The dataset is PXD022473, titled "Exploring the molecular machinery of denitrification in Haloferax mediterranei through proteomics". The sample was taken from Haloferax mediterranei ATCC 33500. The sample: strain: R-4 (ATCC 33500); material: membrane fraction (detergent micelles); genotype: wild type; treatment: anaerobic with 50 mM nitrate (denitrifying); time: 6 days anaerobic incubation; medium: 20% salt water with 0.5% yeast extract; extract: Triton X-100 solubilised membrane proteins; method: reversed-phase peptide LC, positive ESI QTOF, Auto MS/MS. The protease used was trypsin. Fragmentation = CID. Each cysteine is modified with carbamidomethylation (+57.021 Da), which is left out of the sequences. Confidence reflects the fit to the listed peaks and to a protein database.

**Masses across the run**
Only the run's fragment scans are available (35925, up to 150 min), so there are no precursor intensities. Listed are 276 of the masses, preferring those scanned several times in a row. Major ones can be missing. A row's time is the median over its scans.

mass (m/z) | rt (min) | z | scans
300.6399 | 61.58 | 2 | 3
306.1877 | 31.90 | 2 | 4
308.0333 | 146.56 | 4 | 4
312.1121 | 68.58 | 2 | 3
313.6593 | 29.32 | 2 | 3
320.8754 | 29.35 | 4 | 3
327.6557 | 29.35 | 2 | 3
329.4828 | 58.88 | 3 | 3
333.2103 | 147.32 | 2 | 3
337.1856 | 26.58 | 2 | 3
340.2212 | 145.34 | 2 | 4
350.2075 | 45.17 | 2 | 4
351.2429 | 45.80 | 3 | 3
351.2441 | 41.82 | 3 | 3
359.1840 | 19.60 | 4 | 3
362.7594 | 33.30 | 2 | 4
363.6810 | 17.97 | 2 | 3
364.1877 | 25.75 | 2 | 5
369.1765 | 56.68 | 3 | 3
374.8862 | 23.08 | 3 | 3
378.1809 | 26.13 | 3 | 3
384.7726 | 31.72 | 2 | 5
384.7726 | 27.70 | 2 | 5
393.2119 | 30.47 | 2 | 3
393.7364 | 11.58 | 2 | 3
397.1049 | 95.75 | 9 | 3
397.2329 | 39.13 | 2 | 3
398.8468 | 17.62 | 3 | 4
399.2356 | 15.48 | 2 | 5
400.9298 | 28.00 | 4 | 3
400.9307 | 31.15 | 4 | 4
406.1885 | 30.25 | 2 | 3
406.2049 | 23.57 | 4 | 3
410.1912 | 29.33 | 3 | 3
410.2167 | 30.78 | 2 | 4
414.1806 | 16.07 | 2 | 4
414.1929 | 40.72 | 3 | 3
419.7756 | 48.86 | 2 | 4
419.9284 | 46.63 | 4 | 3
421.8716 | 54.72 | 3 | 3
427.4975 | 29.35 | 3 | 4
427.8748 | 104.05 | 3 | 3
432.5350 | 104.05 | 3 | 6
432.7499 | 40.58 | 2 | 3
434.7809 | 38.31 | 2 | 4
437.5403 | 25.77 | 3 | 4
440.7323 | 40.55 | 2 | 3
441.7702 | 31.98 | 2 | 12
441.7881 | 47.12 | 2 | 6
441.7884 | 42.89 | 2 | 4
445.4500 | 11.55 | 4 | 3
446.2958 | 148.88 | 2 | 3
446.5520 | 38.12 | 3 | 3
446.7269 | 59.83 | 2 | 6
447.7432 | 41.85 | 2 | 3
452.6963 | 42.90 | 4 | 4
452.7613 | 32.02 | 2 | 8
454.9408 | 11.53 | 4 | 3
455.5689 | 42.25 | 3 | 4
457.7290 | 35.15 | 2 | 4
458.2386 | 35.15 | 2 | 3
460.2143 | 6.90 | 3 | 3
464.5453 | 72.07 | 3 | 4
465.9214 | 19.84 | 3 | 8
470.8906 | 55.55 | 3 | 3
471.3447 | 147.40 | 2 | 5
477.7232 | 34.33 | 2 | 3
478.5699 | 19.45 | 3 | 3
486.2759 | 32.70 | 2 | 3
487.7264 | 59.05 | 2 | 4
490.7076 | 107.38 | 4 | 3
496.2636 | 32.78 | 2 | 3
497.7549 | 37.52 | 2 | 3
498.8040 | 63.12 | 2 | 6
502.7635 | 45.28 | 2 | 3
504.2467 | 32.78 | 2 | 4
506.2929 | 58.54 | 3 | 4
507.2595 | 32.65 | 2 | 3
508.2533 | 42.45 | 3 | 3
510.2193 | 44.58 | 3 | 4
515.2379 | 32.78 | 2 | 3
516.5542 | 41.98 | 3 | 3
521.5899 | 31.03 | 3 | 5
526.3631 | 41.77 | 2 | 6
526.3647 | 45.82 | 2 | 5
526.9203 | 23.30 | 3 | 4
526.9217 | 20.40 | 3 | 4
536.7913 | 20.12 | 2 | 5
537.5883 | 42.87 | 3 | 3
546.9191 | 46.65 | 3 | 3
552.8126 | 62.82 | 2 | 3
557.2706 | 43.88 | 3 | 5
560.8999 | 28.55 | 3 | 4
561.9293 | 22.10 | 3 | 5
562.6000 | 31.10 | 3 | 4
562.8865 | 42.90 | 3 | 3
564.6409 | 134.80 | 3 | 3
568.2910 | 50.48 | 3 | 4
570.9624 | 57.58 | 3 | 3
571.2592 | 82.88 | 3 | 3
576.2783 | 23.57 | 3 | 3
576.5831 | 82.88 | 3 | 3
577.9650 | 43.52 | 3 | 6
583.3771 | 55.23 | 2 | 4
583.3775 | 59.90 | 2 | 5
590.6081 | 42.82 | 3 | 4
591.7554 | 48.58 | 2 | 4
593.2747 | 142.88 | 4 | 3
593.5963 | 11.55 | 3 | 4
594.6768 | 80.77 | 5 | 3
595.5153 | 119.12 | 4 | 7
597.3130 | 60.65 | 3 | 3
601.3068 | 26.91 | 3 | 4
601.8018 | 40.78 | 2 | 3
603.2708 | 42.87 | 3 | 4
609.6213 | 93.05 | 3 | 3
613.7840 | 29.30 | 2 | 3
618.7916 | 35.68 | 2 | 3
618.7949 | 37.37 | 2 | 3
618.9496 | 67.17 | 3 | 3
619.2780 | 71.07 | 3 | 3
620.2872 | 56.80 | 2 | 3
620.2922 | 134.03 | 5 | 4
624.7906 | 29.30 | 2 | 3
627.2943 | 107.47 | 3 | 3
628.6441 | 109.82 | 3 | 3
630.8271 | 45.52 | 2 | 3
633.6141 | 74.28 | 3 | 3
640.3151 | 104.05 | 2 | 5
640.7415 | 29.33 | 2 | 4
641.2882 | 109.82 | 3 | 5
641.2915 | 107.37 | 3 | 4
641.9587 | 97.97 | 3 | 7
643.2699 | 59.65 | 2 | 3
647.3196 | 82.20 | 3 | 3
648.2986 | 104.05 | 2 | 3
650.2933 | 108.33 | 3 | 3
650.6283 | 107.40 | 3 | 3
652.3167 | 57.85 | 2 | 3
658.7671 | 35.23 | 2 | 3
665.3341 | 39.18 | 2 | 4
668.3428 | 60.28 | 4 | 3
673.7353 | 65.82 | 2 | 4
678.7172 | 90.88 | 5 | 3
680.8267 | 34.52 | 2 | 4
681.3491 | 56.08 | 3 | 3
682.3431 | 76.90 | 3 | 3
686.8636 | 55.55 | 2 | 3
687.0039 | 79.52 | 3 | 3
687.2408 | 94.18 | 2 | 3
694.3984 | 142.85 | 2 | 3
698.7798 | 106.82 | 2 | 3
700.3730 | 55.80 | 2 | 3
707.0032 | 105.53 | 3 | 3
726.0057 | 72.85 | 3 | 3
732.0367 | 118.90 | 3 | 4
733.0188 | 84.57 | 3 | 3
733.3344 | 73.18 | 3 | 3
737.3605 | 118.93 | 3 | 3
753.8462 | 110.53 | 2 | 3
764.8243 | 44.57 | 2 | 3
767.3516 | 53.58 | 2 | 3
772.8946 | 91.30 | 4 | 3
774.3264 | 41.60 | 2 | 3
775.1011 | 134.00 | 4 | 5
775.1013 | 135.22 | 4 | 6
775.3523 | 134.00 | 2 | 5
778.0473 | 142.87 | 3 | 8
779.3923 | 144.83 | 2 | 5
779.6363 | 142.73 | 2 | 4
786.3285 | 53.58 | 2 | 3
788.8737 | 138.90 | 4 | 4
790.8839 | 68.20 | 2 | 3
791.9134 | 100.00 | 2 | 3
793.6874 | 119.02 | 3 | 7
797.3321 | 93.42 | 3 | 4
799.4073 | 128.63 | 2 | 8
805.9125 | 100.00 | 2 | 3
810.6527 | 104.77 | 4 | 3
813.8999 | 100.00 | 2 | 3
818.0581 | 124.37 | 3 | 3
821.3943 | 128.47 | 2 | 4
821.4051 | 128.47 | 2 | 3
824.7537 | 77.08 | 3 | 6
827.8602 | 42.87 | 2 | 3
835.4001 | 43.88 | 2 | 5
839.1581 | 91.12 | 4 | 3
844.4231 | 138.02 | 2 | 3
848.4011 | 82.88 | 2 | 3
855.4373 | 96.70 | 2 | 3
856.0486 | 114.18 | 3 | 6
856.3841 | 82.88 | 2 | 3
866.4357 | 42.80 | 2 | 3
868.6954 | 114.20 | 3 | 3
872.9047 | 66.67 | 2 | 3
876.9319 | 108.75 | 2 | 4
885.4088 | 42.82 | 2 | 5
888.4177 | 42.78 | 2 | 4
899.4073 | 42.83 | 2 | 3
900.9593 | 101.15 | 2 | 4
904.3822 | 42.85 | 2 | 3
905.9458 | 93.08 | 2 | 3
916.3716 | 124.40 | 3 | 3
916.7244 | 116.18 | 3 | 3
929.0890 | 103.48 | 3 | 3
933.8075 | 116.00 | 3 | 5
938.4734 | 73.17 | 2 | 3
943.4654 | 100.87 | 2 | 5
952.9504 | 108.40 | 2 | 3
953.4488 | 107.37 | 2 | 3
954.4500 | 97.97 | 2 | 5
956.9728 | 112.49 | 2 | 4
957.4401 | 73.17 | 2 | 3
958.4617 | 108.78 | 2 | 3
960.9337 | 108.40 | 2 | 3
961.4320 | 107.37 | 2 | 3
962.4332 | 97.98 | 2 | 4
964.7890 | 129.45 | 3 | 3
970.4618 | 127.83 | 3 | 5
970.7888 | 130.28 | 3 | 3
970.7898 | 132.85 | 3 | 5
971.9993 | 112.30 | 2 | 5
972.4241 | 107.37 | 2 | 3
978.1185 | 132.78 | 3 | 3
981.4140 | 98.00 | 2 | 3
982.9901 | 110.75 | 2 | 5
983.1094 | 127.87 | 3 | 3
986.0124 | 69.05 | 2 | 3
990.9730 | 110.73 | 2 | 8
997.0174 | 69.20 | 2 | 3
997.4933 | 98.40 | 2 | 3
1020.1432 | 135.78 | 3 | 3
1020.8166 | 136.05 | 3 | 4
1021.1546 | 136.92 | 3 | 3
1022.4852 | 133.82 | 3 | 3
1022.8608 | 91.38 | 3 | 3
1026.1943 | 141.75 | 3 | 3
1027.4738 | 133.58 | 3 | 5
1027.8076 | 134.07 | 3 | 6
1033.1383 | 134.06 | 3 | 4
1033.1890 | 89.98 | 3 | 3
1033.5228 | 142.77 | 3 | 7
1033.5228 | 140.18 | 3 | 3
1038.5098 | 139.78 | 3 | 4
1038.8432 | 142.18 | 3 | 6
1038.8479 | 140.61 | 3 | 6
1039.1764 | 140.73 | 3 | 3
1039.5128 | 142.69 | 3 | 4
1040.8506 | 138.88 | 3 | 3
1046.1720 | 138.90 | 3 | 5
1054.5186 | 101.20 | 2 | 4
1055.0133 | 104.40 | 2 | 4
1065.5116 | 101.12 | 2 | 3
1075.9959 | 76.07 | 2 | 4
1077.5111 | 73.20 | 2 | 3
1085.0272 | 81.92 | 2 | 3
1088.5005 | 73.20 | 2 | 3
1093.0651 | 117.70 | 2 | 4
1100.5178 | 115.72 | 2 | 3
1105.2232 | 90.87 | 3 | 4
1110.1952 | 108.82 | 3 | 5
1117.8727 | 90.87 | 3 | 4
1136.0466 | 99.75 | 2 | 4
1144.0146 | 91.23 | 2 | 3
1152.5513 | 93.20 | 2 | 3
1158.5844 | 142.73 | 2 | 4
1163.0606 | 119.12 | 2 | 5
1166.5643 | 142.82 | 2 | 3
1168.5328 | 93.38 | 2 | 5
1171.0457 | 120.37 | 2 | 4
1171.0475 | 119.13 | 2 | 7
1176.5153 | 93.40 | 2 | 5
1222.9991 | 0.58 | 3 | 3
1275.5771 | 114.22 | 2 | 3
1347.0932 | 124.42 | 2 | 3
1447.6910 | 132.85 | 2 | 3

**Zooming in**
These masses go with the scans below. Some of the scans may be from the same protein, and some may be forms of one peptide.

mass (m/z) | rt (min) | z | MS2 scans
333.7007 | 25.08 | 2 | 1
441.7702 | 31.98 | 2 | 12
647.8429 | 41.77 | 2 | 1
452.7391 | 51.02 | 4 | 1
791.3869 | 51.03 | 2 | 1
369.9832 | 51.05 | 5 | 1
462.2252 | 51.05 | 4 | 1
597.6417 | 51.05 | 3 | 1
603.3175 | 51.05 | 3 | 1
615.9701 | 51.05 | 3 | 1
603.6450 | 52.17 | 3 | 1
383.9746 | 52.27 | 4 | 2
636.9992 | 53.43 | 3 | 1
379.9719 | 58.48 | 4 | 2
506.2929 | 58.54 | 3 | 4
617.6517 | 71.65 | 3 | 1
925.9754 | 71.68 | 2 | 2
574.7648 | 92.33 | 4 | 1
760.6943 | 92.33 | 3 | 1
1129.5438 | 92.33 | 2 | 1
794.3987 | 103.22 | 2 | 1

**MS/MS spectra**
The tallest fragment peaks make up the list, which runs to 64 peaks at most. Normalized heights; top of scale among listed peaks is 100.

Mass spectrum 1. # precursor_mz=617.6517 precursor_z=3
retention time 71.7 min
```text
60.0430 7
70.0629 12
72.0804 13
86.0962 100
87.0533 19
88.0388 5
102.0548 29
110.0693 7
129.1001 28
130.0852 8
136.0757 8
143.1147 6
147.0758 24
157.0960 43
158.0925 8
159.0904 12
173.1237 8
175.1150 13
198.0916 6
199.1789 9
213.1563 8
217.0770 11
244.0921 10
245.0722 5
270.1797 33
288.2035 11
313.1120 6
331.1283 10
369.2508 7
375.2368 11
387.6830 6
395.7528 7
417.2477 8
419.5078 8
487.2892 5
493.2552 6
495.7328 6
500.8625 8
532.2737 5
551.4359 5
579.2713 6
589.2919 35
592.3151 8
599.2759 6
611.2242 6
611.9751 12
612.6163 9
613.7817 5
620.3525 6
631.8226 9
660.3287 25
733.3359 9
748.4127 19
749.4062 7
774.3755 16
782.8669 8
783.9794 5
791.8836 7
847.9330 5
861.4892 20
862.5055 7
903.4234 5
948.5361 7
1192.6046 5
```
Leading candidate: [Carbamyl]-LLVGHGAGISENAGDELR (confidence 0.90)
From: MBL fold metallo-hydrolase (C439_02602, M0J968)
Matched peaks: 288.2035 is y2, 417.2477 is y3, 532.2737 is y4, 589.2919 is y5, 660.3287 is y6, 774.3755 is y7, 387.6830 is y7^2, 903.4234 is y8, 495.7328 is y9^2, 847.9330 is y17^2, 157.0960 is b1, 270.1797 is b2, 369.2508 is b3, 620.3525 is b6, 748.4127 is b8, 861.4892 is b9, 948.5361 is b10, 631.8226 is b13^2, 158.0925 is y1-17, 733.3359 is y15-17^2, 782.8669 is y16-17^2, 129.1001 is a1, 611.9751 is precursor-17^3, 244.0921 is int(EN), 313.1120 is int(SEN-18), 331.1283 is int(SEN), 72.0804 is immonium V, 86.0962 is immonium L/I, 88.0388 is immonium D, 102.0548 is immonium E, 110.0693 is immonium H

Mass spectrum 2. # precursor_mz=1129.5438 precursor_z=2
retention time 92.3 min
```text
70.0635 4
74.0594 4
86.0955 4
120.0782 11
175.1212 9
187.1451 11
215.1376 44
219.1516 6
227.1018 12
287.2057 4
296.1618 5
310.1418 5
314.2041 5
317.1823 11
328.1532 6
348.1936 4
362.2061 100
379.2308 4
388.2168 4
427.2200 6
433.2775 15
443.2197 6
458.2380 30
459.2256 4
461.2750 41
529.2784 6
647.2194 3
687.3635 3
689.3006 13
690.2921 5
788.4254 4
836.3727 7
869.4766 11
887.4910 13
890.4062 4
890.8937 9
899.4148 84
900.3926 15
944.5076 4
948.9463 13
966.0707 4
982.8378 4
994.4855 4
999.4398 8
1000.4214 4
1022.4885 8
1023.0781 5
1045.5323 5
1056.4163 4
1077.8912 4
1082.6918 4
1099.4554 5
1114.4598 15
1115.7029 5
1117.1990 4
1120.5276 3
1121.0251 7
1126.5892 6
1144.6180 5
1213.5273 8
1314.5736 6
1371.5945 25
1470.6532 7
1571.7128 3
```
Leading candidate: TLFVPETVGTVDYFCAPGER (confidence 0.99)
From: MBL fold metallo-hydrolase (C439_02602, M0J968)
Matched peaks: 175.1212 is y1, 458.2380 is y4, 529.2784 is y5, 689.3006 is y6, 836.3727 is y7, 999.4398 is y8, 1114.4598 is y9, 1213.5273 is y10, 1314.5736 is y11, 1371.5945 is y12, 1470.6532 is y13, 1571.7128 is y14, 899.4148 is y16^2, 948.9463 is y17^2, 1022.4885 is y18^2, 215.1376 is b2, 362.2061 is b3, 461.2750 is b4, 687.3635 is b6, 788.4254 is b7, 887.4910 is b8, 944.5076 is b9, 1144.6180 is b11, 890.4062 is y16-18^2, 890.8937 is y16-17^2, 869.4766 is b8-18, 74.0594 is a1, 187.1451 is a2, 433.2775 is a4, 1120.5276 is precursor-18^2, 1121.0251 is precursor-17^2, 227.1018 is int(PE), 427.2200 is int(VPET), 70.0635 is immonium P, 86.0955 is immonium L/I, 120.0782 is immonium F

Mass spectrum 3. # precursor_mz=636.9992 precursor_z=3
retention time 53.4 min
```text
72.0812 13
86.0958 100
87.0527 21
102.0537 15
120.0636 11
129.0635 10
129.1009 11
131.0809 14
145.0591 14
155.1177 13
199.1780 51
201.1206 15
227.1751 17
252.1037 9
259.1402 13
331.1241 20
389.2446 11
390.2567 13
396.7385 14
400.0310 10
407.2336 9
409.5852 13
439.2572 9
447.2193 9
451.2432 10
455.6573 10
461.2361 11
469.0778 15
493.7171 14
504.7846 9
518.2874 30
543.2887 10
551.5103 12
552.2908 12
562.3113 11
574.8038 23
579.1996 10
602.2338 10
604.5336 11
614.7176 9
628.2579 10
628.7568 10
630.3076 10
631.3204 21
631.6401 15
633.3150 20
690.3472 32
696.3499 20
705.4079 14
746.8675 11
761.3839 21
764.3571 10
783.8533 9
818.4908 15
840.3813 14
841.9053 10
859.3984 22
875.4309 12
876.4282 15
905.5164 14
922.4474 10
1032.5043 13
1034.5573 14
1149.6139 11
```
Leading candidate: LLVGHGAGISENAGDELRT (confidence 0.99)
From: MBL fold metallo-hydrolase (C439_02602, M0J968)
Matched peaks: 120.0636 is y1, 389.2446 is y3, 518.2874 is y4, 633.3150 is y5, 690.3472 is y6, 761.3839 is y7, 875.4309 is y8, 841.9053 is y17^2, 227.1751 is b2, 705.4079 is b8, 818.4908 is b9, 905.5164 is b10, 1034.5573 is b11, 574.8038 is b12^2, 696.3499 is b15^2, 102.0537 is y1-18, 259.1402 is y2-17, 783.8533 is y16-17^2, 199.1780 is a2, 631.3204 is precursor-17^3, 201.1206 is int(IS), 331.1241 is int(SEN), 72.0812 is immonium V, 86.0958 is immonium L/I

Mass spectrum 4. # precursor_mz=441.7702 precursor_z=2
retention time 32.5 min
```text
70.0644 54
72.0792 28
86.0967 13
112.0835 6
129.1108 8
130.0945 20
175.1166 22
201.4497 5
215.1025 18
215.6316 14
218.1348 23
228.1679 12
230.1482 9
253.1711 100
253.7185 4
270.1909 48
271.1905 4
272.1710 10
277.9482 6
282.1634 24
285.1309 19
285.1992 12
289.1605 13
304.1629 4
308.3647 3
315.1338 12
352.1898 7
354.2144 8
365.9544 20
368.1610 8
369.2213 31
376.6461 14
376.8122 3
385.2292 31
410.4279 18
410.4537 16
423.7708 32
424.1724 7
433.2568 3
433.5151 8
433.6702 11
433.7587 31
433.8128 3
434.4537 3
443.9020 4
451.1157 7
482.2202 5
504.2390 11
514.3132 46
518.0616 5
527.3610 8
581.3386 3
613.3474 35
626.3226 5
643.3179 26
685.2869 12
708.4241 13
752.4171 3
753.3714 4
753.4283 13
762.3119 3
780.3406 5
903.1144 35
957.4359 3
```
Leading candidate: LRPFPPR (confidence 0.95)
From: MBL fold metallo-hydrolase (C439_02602, M0J968)
Matched peaks: 175.1166 is y1, 272.1710 is y2, 369.2213 is y3, 613.3474 is y5, 385.2292 is y6^2, 270.1909 is b2, 514.3132 is b4, 708.4241 is b6, 752.4171 is y6-17, 433.2568 is precursor-17^2, 70.0644 is immonium P, 86.0967 is immonium L/I

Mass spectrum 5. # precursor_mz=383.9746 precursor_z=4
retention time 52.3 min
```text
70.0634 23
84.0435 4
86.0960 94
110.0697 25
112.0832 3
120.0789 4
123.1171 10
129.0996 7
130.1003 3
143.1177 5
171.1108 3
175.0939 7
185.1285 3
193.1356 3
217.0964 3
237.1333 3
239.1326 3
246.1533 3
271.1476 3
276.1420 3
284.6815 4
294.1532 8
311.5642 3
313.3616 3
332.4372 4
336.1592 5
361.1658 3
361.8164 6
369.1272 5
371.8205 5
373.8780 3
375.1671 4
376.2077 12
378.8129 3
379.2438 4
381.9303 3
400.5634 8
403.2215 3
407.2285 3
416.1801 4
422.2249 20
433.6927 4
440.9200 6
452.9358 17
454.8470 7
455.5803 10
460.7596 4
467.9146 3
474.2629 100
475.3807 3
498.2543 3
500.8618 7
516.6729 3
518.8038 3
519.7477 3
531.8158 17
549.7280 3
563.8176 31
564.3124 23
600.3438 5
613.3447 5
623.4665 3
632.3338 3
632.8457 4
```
Leading candidate: LGVHPM[Oxidation]LRPFPPR (confidence 0.60) or another sequence or form (confidence 0.40)
From: MBL fold metallo-hydrolase (C439_02602, M0J968), if the peptide is right
Matched peaks: 613.3447 is y5, 563.8176 is y9^2, 376.2077 is y9^3, 632.3338 is y10^2, 171.1108 is b2, 460.7596 is b8^2, 600.3438 is y10-64^2, 143.1177 is a2, 294.1532 is int(GVH), 70.0634 is immonium P, 86.0960 is immonium L/I, 110.0697 is immonium H, 120.0789 is immonium F

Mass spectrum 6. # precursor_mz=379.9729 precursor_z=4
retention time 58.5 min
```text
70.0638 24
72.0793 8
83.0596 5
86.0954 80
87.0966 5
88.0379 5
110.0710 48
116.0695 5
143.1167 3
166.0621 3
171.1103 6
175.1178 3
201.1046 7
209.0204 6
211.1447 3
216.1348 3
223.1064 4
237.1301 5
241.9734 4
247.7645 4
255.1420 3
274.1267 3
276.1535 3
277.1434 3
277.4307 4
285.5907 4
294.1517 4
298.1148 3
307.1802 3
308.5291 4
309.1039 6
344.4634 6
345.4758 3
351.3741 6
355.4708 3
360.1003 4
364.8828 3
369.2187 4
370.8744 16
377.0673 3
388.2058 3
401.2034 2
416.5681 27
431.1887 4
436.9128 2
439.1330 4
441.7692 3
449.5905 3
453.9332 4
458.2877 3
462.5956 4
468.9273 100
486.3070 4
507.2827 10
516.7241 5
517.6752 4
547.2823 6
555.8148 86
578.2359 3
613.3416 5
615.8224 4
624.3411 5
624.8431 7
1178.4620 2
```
Compared with scan 4, the neutral mass is about 634.34 Da heavier. The peaks in common include scan 4's y1, y3 and y5.
Leading candidate: LGVHPMLRPFPPR (confidence 0.99)
From: MBL fold metallo-hydrolase (C439_02602, M0J968)
Matched peaks: 175.1178 is y1, 369.2187 is y3, 613.3416 is y5, 307.1802 is y5^2, 441.7692 is y7^2, 507.2827 is y8^2, 555.8148 is y9^2, 370.8744 is y9^3, 624.3411 is y10^2, 416.5681 is y10^3, 449.5905 is y11^3, 171.1103 is b2, 255.1420 is y2-17, 615.8224 is y10-17^2, 143.1167 is a2, 294.1517 is int(GVH), 70.0638 is immonium P, 72.0793 is immonium V, 86.0954 is immonium L/I, 110.0710 is immonium H, 624.8431 is y10^2 M+1

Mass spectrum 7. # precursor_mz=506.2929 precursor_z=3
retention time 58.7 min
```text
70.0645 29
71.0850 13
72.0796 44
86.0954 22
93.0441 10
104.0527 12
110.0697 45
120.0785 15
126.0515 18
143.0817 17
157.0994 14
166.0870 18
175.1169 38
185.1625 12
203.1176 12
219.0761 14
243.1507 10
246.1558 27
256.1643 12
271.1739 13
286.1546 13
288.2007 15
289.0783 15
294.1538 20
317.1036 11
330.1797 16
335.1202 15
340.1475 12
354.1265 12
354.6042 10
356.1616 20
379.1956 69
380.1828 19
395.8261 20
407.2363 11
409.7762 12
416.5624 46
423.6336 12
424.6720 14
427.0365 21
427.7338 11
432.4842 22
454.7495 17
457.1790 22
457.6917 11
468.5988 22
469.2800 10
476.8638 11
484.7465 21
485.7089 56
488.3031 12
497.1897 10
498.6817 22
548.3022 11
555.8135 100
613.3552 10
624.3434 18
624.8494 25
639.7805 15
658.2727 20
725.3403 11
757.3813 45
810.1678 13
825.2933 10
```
The same neutral mass as scan 6, at another charge and at about the same time. The peaks in common include scan 6's y1, y5, y9^2, y10^2 and y10^3.
Leading candidate: LGVHPMLRPFPPR (confidence 0.90)
From: MBL fold metallo-hydrolase (C439_02602, M0J968)
Matched peaks: 175.1169 is y1, 613.3552 is y5, 555.8135 is y9^2, 624.3434 is y10^2, 416.5624 is y10^3, 407.2363 is b4, 294.1538 is int(GVH), 70.0645 is immonium P, 72.0796 is immonium V, 86.0954 is immonium L/I, 104.0527 is immonium M, 110.0697 is immonium H, 120.0785 is immonium F, 624.8494 is y10^2 M+1

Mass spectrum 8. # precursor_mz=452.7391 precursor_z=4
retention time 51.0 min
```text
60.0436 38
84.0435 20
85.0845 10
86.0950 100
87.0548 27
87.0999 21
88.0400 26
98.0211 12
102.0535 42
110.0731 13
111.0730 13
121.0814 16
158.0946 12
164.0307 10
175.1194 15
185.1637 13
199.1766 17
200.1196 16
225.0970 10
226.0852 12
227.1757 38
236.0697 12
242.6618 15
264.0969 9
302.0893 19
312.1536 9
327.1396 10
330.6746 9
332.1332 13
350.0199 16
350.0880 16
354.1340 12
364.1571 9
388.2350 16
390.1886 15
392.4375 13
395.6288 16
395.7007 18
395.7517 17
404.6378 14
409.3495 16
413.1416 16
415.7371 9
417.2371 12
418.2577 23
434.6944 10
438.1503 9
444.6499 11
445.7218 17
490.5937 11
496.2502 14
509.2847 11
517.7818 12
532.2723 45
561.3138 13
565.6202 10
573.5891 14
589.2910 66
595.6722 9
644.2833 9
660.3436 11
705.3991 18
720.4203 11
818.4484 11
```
Compared with scan 1, the neutral mass is about 43.01 Da lighter. The peaks in common include scan 1's y4, y5 and y6. Shifted by that mass: that scan's b2 to 227.1757, b8 to 705.3991.
Leading candidate: LLVGHGAGISENAGDELR (confidence 0.90)
From: MBL fold metallo-hydrolase (C439_02602, M0J968)
Matched peaks: 175.1194 is y1, 532.2723 is y4, 589.2910 is y5, 660.3436 is y6, 330.6746 is y6^2, 565.6202 is y17^3, 227.1757 is b2, 705.3991 is b8, 517.7818 is b11^2, 158.0946 is y1-17, 200.1196 is y3-18^2, 199.1766 is a2, 60.0436 is immonium S, 84.0435 is immonium E-18, 86.0950 is immonium L/I, 87.0548 is immonium N, 88.0400 is immonium D, 102.0535 is immonium E, 110.0731 is immonium H, 87.0999 is immonium L/I M+1

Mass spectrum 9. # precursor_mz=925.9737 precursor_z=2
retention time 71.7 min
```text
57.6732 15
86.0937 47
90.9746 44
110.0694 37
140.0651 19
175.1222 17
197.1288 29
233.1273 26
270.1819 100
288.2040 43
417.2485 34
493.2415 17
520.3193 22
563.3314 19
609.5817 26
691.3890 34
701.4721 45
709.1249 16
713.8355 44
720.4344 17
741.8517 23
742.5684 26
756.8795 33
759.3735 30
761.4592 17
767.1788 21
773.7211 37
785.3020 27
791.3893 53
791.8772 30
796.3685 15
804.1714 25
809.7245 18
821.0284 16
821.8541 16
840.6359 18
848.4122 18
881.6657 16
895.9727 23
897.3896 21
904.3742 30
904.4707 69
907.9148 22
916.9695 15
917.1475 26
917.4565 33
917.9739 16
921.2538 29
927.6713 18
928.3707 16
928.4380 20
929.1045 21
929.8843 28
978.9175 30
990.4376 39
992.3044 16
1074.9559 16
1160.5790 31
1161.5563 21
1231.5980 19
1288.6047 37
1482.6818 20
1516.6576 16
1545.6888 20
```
Leading candidate: [Carbamyl]-LLVGHGAGISENAGDELR (confidence 0.40) or another sequence or form (confidence 0.60)
From: MBL fold metallo-hydrolase (C439_02602, M0J968), if the peptide is right
Matched peaks: 175.1222 is y1, 288.2040 is y2, 417.2485 is y3, 990.4376 is y9, 1231.5980 is y12, 1288.6047 is y13, 1482.6818 is y15, 741.8517 is y15^2, 791.3893 is y16^2, 270.1819 is b2, 563.3314 is b5, 691.3890 is b7, 916.9695 is precursor-18^2, 917.4565 is precursor-17^2, 86.0937 is immonium L/I, 110.0694 is immonium H

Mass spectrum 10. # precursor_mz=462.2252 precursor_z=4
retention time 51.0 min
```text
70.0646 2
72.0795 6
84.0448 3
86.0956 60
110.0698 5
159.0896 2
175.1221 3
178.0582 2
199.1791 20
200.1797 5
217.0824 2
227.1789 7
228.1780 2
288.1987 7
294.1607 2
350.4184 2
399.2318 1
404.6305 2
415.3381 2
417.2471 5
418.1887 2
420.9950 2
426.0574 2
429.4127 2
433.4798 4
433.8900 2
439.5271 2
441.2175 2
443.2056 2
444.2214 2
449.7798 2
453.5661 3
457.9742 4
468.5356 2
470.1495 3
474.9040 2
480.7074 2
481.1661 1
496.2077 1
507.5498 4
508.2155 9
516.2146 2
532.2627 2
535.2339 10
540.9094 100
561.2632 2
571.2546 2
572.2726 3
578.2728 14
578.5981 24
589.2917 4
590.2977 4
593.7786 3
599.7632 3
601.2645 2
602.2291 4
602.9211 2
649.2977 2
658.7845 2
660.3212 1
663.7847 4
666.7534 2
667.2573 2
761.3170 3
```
Compared with scan 8, the neutral mass is about 37.94 Da heavier. Shared peaks include scan 8's b2, y1, y4 and y5. Moved by the same mass, divided by the ion's charge: that scan's y17^3 to 578.2728.
Leading candidate: LLVGHGAGISENAGDELR, carrying a calcium ion in place of two protons (+37.947 Da) at an undetermined site (confidence 0.90)
From: MBL fold metallo-hydrolase (C439_02602, M0J968)
Matched peaks: 175.1221 is y1, 288.1987 is y2, 417.2471 is y3, 532.2627 is y4, 589.2917 is y5, 660.3212 is y6, 571.2546 is y10^2, 599.7632 is y11^2, 663.7847 is y13^2, 507.5498 is y15^3, 578.2728 is y17^3, 227.1789 is b2, 593.7786 is b12^2, 399.2318 is y3-18, 572.2726 is y5-17, 649.2977 is b14-17^2, 199.1791 is a2, 457.9742 is precursor-17^4, 72.0795 is immonium V, 84.0448 is immonium E-18, 86.0956 is immonium L/I, 110.0698 is immonium H

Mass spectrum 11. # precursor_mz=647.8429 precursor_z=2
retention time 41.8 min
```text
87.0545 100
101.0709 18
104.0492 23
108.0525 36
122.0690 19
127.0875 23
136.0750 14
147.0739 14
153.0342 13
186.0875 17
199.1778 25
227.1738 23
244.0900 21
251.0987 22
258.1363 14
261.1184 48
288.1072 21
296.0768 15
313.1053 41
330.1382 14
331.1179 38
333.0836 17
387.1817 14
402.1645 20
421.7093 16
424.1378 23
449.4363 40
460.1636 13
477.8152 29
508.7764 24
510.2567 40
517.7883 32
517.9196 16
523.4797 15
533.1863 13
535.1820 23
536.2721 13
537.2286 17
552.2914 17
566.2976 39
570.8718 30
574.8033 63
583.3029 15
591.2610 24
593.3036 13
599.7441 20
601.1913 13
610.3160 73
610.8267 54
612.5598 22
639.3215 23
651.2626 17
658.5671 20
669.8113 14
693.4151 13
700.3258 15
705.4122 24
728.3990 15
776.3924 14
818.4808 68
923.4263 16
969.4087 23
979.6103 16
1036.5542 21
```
Compared with scan 8, this peptide measures about 513.26 Da lighter. The peaks in common include that scan's b2, b8 and b11^2.
Leading candidate: LLVGHGAGISENAG (confidence 0.55) or another sequence or form (confidence 0.45)
From: MBL fold metallo-hydrolase (C439_02602, M0J968), if the peptide is right
Matched peaks: 147.0739 is y2, 261.1184 is y3, 227.1738 is b2, 705.4122 is b8, 818.4808 is b9, 517.7883 is b11^2, 574.8033 is b12^2, 610.3160 is b13^2, 244.0900 is y3-17, 460.1636 is y5-17, 700.3258 is y8-18, 508.7764 is b11-18^2, 566.2976 is b12-17^2, 199.1778 is a2, 639.3215 is precursor-17^2, 186.0875 is int(GAG), 387.1817 is int(GISE), 87.0545 is immonium N

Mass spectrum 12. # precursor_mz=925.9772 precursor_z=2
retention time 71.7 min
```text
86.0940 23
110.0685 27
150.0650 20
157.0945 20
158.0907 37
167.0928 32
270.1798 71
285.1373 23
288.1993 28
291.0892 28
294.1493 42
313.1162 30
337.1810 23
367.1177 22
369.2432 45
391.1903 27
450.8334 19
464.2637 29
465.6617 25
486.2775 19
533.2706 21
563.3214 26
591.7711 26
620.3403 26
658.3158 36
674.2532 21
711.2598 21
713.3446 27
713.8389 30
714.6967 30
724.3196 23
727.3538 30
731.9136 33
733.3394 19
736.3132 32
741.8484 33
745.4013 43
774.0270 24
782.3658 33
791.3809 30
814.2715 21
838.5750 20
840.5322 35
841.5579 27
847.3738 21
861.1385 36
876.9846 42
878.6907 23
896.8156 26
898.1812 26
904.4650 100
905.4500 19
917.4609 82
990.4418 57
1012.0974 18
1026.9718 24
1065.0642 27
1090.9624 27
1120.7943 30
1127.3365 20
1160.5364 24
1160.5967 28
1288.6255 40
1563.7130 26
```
Same neutral mass as scan 1, in a different charge state and at about the same time. Recurring here: that scan's b1, b2, b3, b6 and y2.
Leading candidate: [Carbamyl]-LLVGHGAGISENAGDELR (confidence 0.80) or another sequence or form (confidence 0.20)
From: MBL fold metallo-hydrolase (C439_02602, M0J968), if the peptide is right
Matched peaks: 288.1993 is y2, 990.4418 is y9, 1160.5364 is y11, 1288.6255 is y13, 713.3446 is y14^2, 741.8484 is y15^2, 791.3809 is y16^2, 157.0945 is b1, 270.1798 is b2, 369.2432 is b3, 563.3214 is b5, 620.3403 is b6, 1563.7130 is b16, 782.3658 is b16^2, 158.0907 is y1-17, 733.3394 is y15-17^2, 917.4609 is precursor-17^2, 86.0940 is immonium L/I, 110.0685 is immonium H

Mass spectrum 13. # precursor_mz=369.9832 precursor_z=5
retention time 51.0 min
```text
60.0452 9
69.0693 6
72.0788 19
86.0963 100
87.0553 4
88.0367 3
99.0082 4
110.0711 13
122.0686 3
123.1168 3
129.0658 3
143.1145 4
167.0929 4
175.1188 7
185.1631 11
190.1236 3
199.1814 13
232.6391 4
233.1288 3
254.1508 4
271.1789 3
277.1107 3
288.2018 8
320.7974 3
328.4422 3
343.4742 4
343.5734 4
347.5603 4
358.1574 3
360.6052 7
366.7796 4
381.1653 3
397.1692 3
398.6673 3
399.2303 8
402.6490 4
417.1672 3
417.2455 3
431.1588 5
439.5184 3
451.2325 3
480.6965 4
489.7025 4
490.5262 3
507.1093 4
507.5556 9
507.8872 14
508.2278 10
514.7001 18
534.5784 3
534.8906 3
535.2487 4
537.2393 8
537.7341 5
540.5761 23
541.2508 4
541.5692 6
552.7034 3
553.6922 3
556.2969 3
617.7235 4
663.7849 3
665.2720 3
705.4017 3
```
Leading candidate: LLVGHGAGISENAGDELR with a potassium ion in place of a proton (+37.956 Da) (unlocalised) (confidence 0.40) or another sequence or form (confidence 0.60)
From: MBL fold metallo-hydrolase (C439_02602, M0J968), if the peptide is right
Matched peaks: 175.1188 is y1, 288.2018 is y2, 417.2455 is y3, 514.7001 is y9^2, 663.7849 is y13^2, 507.5556 is y15^3, 540.5761 is y16^3, 705.4017 is b8, 271.1789 is y2-17, 399.2303 is y3-18, 199.1814 is a2, 129.0658 is int(GA), 358.1574 is int(DEL), 60.0452 is immonium S, 72.0788 is immonium V, 86.0963 is immonium L/I, 87.0553 is immonium N, 110.0711 is immonium H, 507.8872 is y15^3 M+1

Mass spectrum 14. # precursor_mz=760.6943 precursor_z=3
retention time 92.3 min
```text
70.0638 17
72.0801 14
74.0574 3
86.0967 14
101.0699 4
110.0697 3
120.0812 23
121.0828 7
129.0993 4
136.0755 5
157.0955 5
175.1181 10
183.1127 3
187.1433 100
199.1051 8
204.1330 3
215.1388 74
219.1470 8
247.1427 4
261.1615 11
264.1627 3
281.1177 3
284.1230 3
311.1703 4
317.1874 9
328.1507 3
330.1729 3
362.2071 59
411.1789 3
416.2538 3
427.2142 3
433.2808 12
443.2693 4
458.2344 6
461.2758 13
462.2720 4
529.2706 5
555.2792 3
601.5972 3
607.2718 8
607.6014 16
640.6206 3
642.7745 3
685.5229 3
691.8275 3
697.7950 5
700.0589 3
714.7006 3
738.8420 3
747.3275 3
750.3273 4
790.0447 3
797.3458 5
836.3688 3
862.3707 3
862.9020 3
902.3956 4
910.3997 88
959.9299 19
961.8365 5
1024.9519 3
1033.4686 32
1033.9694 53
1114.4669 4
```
Leading candidate: TLFVPETVGTVDYFCAPGER, carrying a sodium ion in place of a proton (+21.982 Da) at an undetermined site (confidence 0.40) or another sequence or form (confidence 0.60)
From: MBL fold metallo-hydrolase (C439_02602, M0J968), if the peptide is right
Matched peaks: 175.1181 is y1, 458.2344 is y4, 529.2706 is y5, 836.3688 is y7, 1114.4669 is y9, 607.2718 is y10^2, 910.3997 is y16^2, 959.9299 is y17^2, 1033.4686 is y18^2, 215.1388 is b2, 362.2071 is b3, 461.2758 is b4, 1024.9519 is y18-17^2, 443.2693 is b4-18, 187.1433 is a2, 433.2808 is a4, 157.0955 is int(VG), 219.1470 is int(FV-28), 247.1427 is int(FV), 261.1615 is int(LF), 284.1230 is int(PGE), 70.0638 is immonium P, 72.0801 is immonium V, 86.0967 is immonium L/I, 120.0812 is immonium F, 136.0755 is immonium Y, 1033.9694 is y18^2 M+1

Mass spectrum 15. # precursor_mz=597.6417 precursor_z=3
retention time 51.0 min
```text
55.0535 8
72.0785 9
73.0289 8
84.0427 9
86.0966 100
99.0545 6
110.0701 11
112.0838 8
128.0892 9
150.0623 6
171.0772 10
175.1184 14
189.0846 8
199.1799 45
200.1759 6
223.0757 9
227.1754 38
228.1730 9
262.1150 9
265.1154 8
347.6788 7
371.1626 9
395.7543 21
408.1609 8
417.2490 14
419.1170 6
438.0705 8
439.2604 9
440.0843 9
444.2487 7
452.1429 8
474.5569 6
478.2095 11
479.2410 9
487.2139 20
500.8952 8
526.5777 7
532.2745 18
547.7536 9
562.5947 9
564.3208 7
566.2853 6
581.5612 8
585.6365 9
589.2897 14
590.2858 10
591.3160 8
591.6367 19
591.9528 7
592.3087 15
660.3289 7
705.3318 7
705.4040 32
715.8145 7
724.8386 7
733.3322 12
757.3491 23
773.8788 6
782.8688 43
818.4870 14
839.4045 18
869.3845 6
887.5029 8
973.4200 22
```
Compared with scan 8, the neutral mass is about 17.02 Da lighter. Shared peaks include that scan's b2, b8, y1, y4, y5 and y6.
Leading candidate: LLVGHGAGISEN[Ammonia-loss]AGDELR (confidence 0.75) or another sequence or form (confidence 0.25)
From: MBL fold metallo-hydrolase (C439_02602, M0J968), if the peptide is right
Matched peaks: 175.1184 is y1, 417.2490 is y3, 532.2745 is y4, 589.2897 is y5, 660.3289 is y6, 757.3491 is y7, 973.4200 is y9, 487.2139 is y9^2, 733.3322 is y15^2, 782.8688 is y16^2, 839.4045 is y17^2, 227.1754 is b2, 705.4040 is b8, 818.4870 is b9, 566.2853 is b12^2, 478.2095 is y9-18^2, 887.5029 is b10-18, 199.1799 is a2, 591.6367 is precursor-18^3, 72.0785 is immonium V, 84.0427 is immonium E-18, 86.0966 is immonium L/I, 110.0701 is immonium H

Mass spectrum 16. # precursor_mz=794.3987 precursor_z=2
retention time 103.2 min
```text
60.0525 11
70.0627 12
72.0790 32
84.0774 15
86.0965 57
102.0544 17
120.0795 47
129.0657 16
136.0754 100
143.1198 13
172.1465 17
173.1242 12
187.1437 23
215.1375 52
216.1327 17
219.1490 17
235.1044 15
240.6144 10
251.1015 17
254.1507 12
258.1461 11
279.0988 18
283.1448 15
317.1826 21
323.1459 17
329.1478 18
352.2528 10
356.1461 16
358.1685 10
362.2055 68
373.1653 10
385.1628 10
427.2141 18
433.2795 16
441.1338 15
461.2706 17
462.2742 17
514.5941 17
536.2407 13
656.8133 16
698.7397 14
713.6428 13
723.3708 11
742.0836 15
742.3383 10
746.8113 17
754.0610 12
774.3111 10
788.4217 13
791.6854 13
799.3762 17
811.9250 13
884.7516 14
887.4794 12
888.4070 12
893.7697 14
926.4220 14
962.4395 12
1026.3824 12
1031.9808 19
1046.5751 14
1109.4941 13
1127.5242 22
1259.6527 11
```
Relative to scan 2, the neutral mass is about 670.29 Da lighter. Recurring here: that scan's b2, b3, b4, b7 and b8. Moved by the same mass: that scan's y8 to 329.1478 (y2 here).
Leading candidate: TLFVPETVGTVDYF (confidence 0.60) or another sequence or form (confidence 0.40)
From: MBL fold metallo-hydrolase (C439_02602, M0J968), if the peptide is right
Matched peaks: 329.1478 is y2, 1127.5242 is y10, 215.1375 is b2, 362.2055 is b3, 461.2706 is b4, 788.4217 is b7, 887.4794 is b8, 1259.6527 is b12, 1109.4941 is y10-18, 187.1437 is a2, 433.2795 is a4, 427.2141 is int(VPET), 70.0627 is immonium P, 72.0790 is immonium V, 86.0965 is immonium L/I, 102.0544 is immonium E, 120.0795 is immonium F, 136.0754 is immonium Y

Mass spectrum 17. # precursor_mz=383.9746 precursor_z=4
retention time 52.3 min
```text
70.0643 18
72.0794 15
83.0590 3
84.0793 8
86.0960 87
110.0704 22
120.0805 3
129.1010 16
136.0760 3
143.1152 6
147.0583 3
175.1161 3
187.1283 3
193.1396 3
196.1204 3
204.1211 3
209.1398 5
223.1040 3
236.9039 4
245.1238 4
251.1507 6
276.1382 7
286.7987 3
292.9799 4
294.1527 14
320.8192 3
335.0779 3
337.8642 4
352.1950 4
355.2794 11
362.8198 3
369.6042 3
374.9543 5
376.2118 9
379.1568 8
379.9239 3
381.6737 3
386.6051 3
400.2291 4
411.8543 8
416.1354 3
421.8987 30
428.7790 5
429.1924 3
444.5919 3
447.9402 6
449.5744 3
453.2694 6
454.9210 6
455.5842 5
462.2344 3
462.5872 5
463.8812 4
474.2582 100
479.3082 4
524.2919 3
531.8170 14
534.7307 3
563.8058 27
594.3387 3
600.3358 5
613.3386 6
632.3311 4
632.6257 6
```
Compared with scan 6, the neutral mass is about 16.01 Da heavier. The peaks in common include that scan's y1 and y5. Shifted by that mass, divided by the ion's charge: scan 6's y9^2 to 563.8058, y9^3 to 376.2118, y10^2 to 632.3311, y10^3 to 421.8987, y11^3 to 454.9210.
Leading candidate: LGVHPM[Oxidation]LRPFPPR (confidence 0.75) or another sequence or form (confidence 0.25)
From: MBL fold metallo-hydrolase (C439_02602, M0J968), if the peptide is right
Matched peaks: 175.1161 is y1, 613.3386 is y5, 563.8058 is y9^2, 376.2118 is y9^3, 632.3311 is y10^2, 421.8987 is y10^3, 454.9210 is y11^3, 204.1211 is b4^2, 352.1950 is y3-17, 600.3358 is y10-64^2, 143.1152 is a2, 245.1238 is int(PF), 294.1527 is int(GVH), 70.0643 is immonium P, 72.0794 is immonium V, 86.0960 is immonium L/I, 110.0704 is immonium H, 120.0805 is immonium F

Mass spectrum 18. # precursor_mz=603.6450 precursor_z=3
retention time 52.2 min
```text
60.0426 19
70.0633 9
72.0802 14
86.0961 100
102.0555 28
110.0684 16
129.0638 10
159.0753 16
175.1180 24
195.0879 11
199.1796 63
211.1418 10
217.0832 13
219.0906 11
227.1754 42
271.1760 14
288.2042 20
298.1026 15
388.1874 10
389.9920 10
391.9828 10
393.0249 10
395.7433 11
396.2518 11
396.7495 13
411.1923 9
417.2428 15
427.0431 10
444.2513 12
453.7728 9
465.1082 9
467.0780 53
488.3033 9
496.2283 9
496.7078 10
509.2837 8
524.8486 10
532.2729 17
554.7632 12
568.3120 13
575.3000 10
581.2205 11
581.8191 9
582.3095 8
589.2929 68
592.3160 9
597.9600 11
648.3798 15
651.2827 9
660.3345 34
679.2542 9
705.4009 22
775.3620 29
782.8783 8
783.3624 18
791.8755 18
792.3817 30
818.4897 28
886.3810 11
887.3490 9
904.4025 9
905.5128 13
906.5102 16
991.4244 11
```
Compared with scan 8, this peptide measures about 0.99 Da heavier. The peaks in common include scan 8's b2, b8, y1, y4, y5 and y6.
Leading candidate: LLVGHGAGISEN[Deamidated]AGDELR (confidence 0.99)
From: MBL fold metallo-hydrolase (C439_02602, M0J968)
Matched peaks: 175.1180 is y1, 288.2042 is y2, 417.2428 is y3, 532.2729 is y4, 589.2929 is y5, 660.3345 is y6, 775.3620 is y7, 388.1874 is y7^2, 904.4025 is y8, 991.4244 is y9, 496.2283 is y9^2, 791.8755 is y16^2, 227.1754 is b2, 648.3798 is b7, 705.4009 is b8, 818.4897 is b9, 905.5128 is b10, 575.3000 is b12^2, 271.1760 is y2-17, 886.3810 is y8-18, 782.8783 is y16-18^2, 783.3624 is y16-17^2, 444.2513 is b10-18^2, 199.1796 is a2, 597.9600 is precursor-17^3, 195.0879 is int(GH), 217.0832 is int(SE), 72.0802 is immonium V, 86.0961 is immonium L/I, 102.0555 is immonium E, 110.0684 is immonium H, 792.3817 is y16^2 M+1

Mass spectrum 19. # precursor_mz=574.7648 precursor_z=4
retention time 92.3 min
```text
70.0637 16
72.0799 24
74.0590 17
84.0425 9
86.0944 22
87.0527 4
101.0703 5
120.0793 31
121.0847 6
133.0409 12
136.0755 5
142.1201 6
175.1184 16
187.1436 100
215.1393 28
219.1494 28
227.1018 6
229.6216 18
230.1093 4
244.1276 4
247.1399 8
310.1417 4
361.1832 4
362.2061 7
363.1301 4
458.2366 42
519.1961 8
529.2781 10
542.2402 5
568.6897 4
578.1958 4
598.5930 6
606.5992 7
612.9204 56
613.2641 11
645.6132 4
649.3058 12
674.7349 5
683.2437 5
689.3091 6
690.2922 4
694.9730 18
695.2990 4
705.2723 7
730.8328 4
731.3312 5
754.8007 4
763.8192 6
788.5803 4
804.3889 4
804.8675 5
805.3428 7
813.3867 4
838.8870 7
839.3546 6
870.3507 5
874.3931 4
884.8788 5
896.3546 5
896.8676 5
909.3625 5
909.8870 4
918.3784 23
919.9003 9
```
Compared with scan 2, the neutral mass is about 37.96 Da heavier. The peaks in common include scan 2's b2, b3, y1, y4, y5 and y6. Shifted by that mass, divided by the ion's charge: scan 2's y16^2 to 918.3784.
Leading candidate: TLFVPETVGTVDYFCAPGER, carrying a calcium ion in place of two protons (+37.947 Da) at an undetermined site (confidence 0.90)
From: MBL fold metallo-hydrolase (C439_02602, M0J968)
Matched peaks: 175.1184 is y1, 361.1832 is y3, 458.2366 is y4, 229.6216 is y4^2, 529.2781 is y5, 689.3091 is y6, 705.2723 is y12^2, 754.8007 is y13^2, 805.3428 is y14^2, 918.3784 is y16^2, 215.1393 is b2, 362.2061 is b3, 909.3625 is y16-18^2, 909.8870 is y16-17^2, 74.0590 is a1, 187.1436 is a2, 227.1018 is int(PE), 70.0637 is immonium P, 72.0799 is immonium V, 86.0944 is immonium L/I, 120.0793 is immonium F, 136.0755 is immonium Y

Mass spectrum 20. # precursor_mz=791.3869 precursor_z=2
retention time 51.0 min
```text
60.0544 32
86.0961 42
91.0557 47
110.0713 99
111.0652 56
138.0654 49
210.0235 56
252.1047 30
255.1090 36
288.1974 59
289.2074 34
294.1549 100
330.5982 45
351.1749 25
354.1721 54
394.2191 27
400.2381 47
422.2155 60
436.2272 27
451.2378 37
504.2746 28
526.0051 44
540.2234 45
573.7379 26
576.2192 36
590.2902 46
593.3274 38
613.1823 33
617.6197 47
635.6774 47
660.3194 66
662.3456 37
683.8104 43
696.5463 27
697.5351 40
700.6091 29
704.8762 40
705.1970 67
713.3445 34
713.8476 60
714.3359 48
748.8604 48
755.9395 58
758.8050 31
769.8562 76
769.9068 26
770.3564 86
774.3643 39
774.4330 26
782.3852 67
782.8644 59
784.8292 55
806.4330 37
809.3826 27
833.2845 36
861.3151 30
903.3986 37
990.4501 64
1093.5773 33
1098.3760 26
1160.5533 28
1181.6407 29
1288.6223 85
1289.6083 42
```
Relative to scan 1, the neutral mass is about 269.17 Da lighter. Recurring here: that scan's y2, y6 and y7. Moved by the same mass, divided by the ion's charge: scan 1's b6 to 351.1749 (b4 here), y17^2 to 713.3445 (y14^2 here).
Leading candidate: VGHGAGISENAGDELR (confidence 0.99)
From: MBL fold metallo-hydrolase (C439_02602, M0J968)
Matched peaks: 288.1974 is y2, 660.3194 is y6, 774.3643 is y7, 990.4501 is y9, 1160.5533 is y11, 1288.6223 is y13, 713.3445 is y14^2, 294.1549 is b3, 351.1749 is b4, 422.2155 is b5, 394.2191 is a5, 782.3852 is precursor-18^2, 782.8644 is precursor-17^2, 86.0961 is immonium L/I, 110.0713 is immonium H

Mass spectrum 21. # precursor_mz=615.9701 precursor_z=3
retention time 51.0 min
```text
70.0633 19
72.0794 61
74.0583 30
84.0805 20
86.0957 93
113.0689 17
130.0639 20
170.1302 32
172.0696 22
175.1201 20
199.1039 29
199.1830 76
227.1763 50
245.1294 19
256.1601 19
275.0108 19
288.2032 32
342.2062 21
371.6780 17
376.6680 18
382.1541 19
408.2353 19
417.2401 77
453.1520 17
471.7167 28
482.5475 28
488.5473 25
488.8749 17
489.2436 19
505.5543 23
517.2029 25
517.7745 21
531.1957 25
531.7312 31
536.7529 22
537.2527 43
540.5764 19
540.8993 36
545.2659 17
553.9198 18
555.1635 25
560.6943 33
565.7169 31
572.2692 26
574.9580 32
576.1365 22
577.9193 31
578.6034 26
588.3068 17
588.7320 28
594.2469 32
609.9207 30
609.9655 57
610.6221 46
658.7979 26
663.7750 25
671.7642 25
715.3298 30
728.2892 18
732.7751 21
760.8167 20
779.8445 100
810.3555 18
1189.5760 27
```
Leading candidate: unidentified

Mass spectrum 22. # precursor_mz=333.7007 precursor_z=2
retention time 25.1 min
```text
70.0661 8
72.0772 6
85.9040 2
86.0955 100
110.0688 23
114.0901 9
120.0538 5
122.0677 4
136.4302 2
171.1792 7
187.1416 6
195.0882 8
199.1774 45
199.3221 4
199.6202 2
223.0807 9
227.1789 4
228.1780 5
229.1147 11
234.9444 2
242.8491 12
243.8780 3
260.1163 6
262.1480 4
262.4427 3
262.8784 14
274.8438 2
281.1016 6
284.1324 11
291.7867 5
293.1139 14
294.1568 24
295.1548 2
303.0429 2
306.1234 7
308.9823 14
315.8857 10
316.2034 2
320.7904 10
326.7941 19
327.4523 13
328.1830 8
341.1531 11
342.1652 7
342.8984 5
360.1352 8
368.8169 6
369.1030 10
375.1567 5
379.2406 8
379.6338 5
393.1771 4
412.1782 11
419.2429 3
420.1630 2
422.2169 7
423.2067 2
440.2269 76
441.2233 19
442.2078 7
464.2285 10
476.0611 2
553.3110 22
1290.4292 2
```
Leading candidate: LLVGHGA (confidence 0.95)
From: MBL fold metallo-hydrolase (C439_02602, M0J968)
Matched peaks: 284.1324 is y3, 341.1531 is y4, 440.2269 is y5, 553.3110 is y6, 227.1789 is b2, 199.1774 is a2, 195.0882 is int(GH), 294.1568 is int(VGH), 86.0955 is immonium L/I, 110.0688 is immonium H

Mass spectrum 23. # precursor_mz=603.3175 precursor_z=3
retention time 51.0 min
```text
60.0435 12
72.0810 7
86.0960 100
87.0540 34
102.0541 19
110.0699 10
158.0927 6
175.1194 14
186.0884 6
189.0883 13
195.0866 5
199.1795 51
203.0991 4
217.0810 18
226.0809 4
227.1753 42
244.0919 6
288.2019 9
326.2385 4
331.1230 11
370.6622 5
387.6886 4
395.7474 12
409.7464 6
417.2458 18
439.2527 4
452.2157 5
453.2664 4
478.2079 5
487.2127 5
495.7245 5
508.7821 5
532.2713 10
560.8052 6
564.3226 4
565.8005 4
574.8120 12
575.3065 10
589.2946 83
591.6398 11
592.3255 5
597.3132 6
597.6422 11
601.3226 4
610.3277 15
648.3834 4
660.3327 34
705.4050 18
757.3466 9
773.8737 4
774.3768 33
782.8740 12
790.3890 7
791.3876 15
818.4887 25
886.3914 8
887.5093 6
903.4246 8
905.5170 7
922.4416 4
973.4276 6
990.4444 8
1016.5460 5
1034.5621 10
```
Same neutral mass as scan 8, at another charge and at about the same time. The peaks in common include that scan's b2, b8, y1, y4, y5 and y6.
Leading candidate: LLVGHGAGISENAGDELR (confidence 0.99)
From: MBL fold metallo-hydrolase (C439_02602, M0J968)
Matched peaks: 175.1194 is y1, 288.2019 is y2, 417.2458 is y3, 532.2713 is y4, 589.2946 is y5, 660.3327 is y6, 774.3768 is y7, 387.6886 is y7^2, 903.4246 is y8, 452.2157 is y8^2, 990.4444 is y9, 495.7245 is y9^2, 791.3876 is y16^2, 227.1753 is b2, 326.2385 is b3, 648.3834 is b7, 705.4050 is b8, 818.4887 is b9, 409.7464 is b9^2, 905.5170 is b10, 453.2664 is b10^2, 1034.5621 is b11, 574.8120 is b12^2, 610.3277 is b13^2, 158.0927 is y1-17, 757.3466 is y7-17, 886.3914 is y8-17, 973.4276 is y9-17, 487.2127 is y9-17^2, 782.8740 is y16-17^2, 887.5093 is b10-18, 1016.5460 is b11-18, 508.7821 is b11-18^2, 565.8005 is b12-18^2, 601.3226 is b13-18^2, 199.1795 is a2, 597.3132 is precursor-18^3, 597.6422 is precursor-17^3, 186.0884 is int(NA), 189.0883 is int(SE-28), 195.0866 is int(GH), 217.0810 is int(SE), 226.0809 is int(EN-18), 244.0919 is int(EN), 331.1230 is int(SEN), 60.0435 is immonium S, 72.0810 is immonium V, 86.0960 is immonium L/I, 87.0540 is immonium N, 102.0541 is immonium E, 110.0699 is immonium H

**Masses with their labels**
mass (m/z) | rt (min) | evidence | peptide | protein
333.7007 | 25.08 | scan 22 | LLVGHGA | MBL fold metallo-hydrolase (M0J968)
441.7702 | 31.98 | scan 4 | LRPFPPR | MBL fold metallo-hydrolase (M0J968)
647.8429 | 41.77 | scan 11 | LLVGHGAGISENAG (uncertain) | MBL fold metallo-hydrolase (M0J968), if the peptide is right
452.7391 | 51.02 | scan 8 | LLVGHGAGISENAGDELR | MBL fold metallo-hydrolase (M0J968)
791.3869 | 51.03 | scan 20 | VGHGAGISENAGDELR | MBL fold metallo-hydrolase (M0J968)
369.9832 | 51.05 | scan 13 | LLVGHGAGISENAGDELR with a potassium ion in place of a proton (+37.956 Da) (unlocalised) (only a guess) | MBL fold metallo-hydrolase (M0J968), if the peptide is right
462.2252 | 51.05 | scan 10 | LLVGHGAGISENAGDELR with a calcium ion in place of two protons (+37.947 Da) (unlocalised) | MBL fold metallo-hydrolase (M0J968)
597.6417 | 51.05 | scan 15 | LLVGHGAGISEN[Ammonia-loss]AGDELR (uncertain) | MBL fold metallo-hydrolase (M0J968), if the peptide is right
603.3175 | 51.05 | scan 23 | LLVGHGAGISENAGDELR | MBL fold metallo-hydrolase (M0J968)
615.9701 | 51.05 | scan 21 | unknown | -
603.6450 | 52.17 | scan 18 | LLVGHGAGISEN[Deamidated]AGDELR | MBL fold metallo-hydrolase (M0J968)
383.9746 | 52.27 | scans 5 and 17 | LGVHPM[Oxidation]LRPFPPR (uncertain) | MBL fold metallo-hydrolase (M0J968), if the peptide is right
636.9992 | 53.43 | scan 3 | LLVGHGAGISENAGDELRT | MBL fold metallo-hydrolase (M0J968)
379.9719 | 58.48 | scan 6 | LGVHPMLRPFPPR | MBL fold metallo-hydrolase (M0J968)
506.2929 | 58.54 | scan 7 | LGVHPMLRPFPPR | MBL fold metallo-hydrolase (M0J968)
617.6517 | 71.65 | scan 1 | [Carbamyl]-LLVGHGAGISENAGDELR | MBL fold metallo-hydrolase (M0J968)
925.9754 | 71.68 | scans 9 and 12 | [Carbamyl]-LLVGHGAGISENAGDELR (uncertain) | MBL fold metallo-hydrolase (M0J968), if the peptide is right
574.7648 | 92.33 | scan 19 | TLFVPETVGTVDYFCAPGER + a calcium ion in place of two protons (+37.947 Da) (site open) | MBL fold metallo-hydrolase (M0J968)
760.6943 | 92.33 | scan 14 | TLFVPETVGTVDYFCAPGER + a sodium ion in place of a proton (+21.982 Da) (site open) (only a guess) | MBL fold metallo-hydrolase (M0J968), if the peptide is right
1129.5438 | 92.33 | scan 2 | TLFVPETVGTVDYFCAPGER | MBL fold metallo-hydrolase (M0J968)
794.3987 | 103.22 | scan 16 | TLFVPETVGTVDYF (uncertain) | MBL fold metallo-hydrolase (M0J968), if the peptide is right

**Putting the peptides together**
- Scans 1, 2, 3, 4, 6, 7, 8, 10, 18, 19, 20, 22 and 23: 7 peptides of MBL fold metallo-hydrolase (C439_02602, M0J968). These scans cover residues 153-185 and 196-214 of its 237 residues. Scans 5, 9, 11, 12, 13, 14, 15, 16 and 17 may belong here too.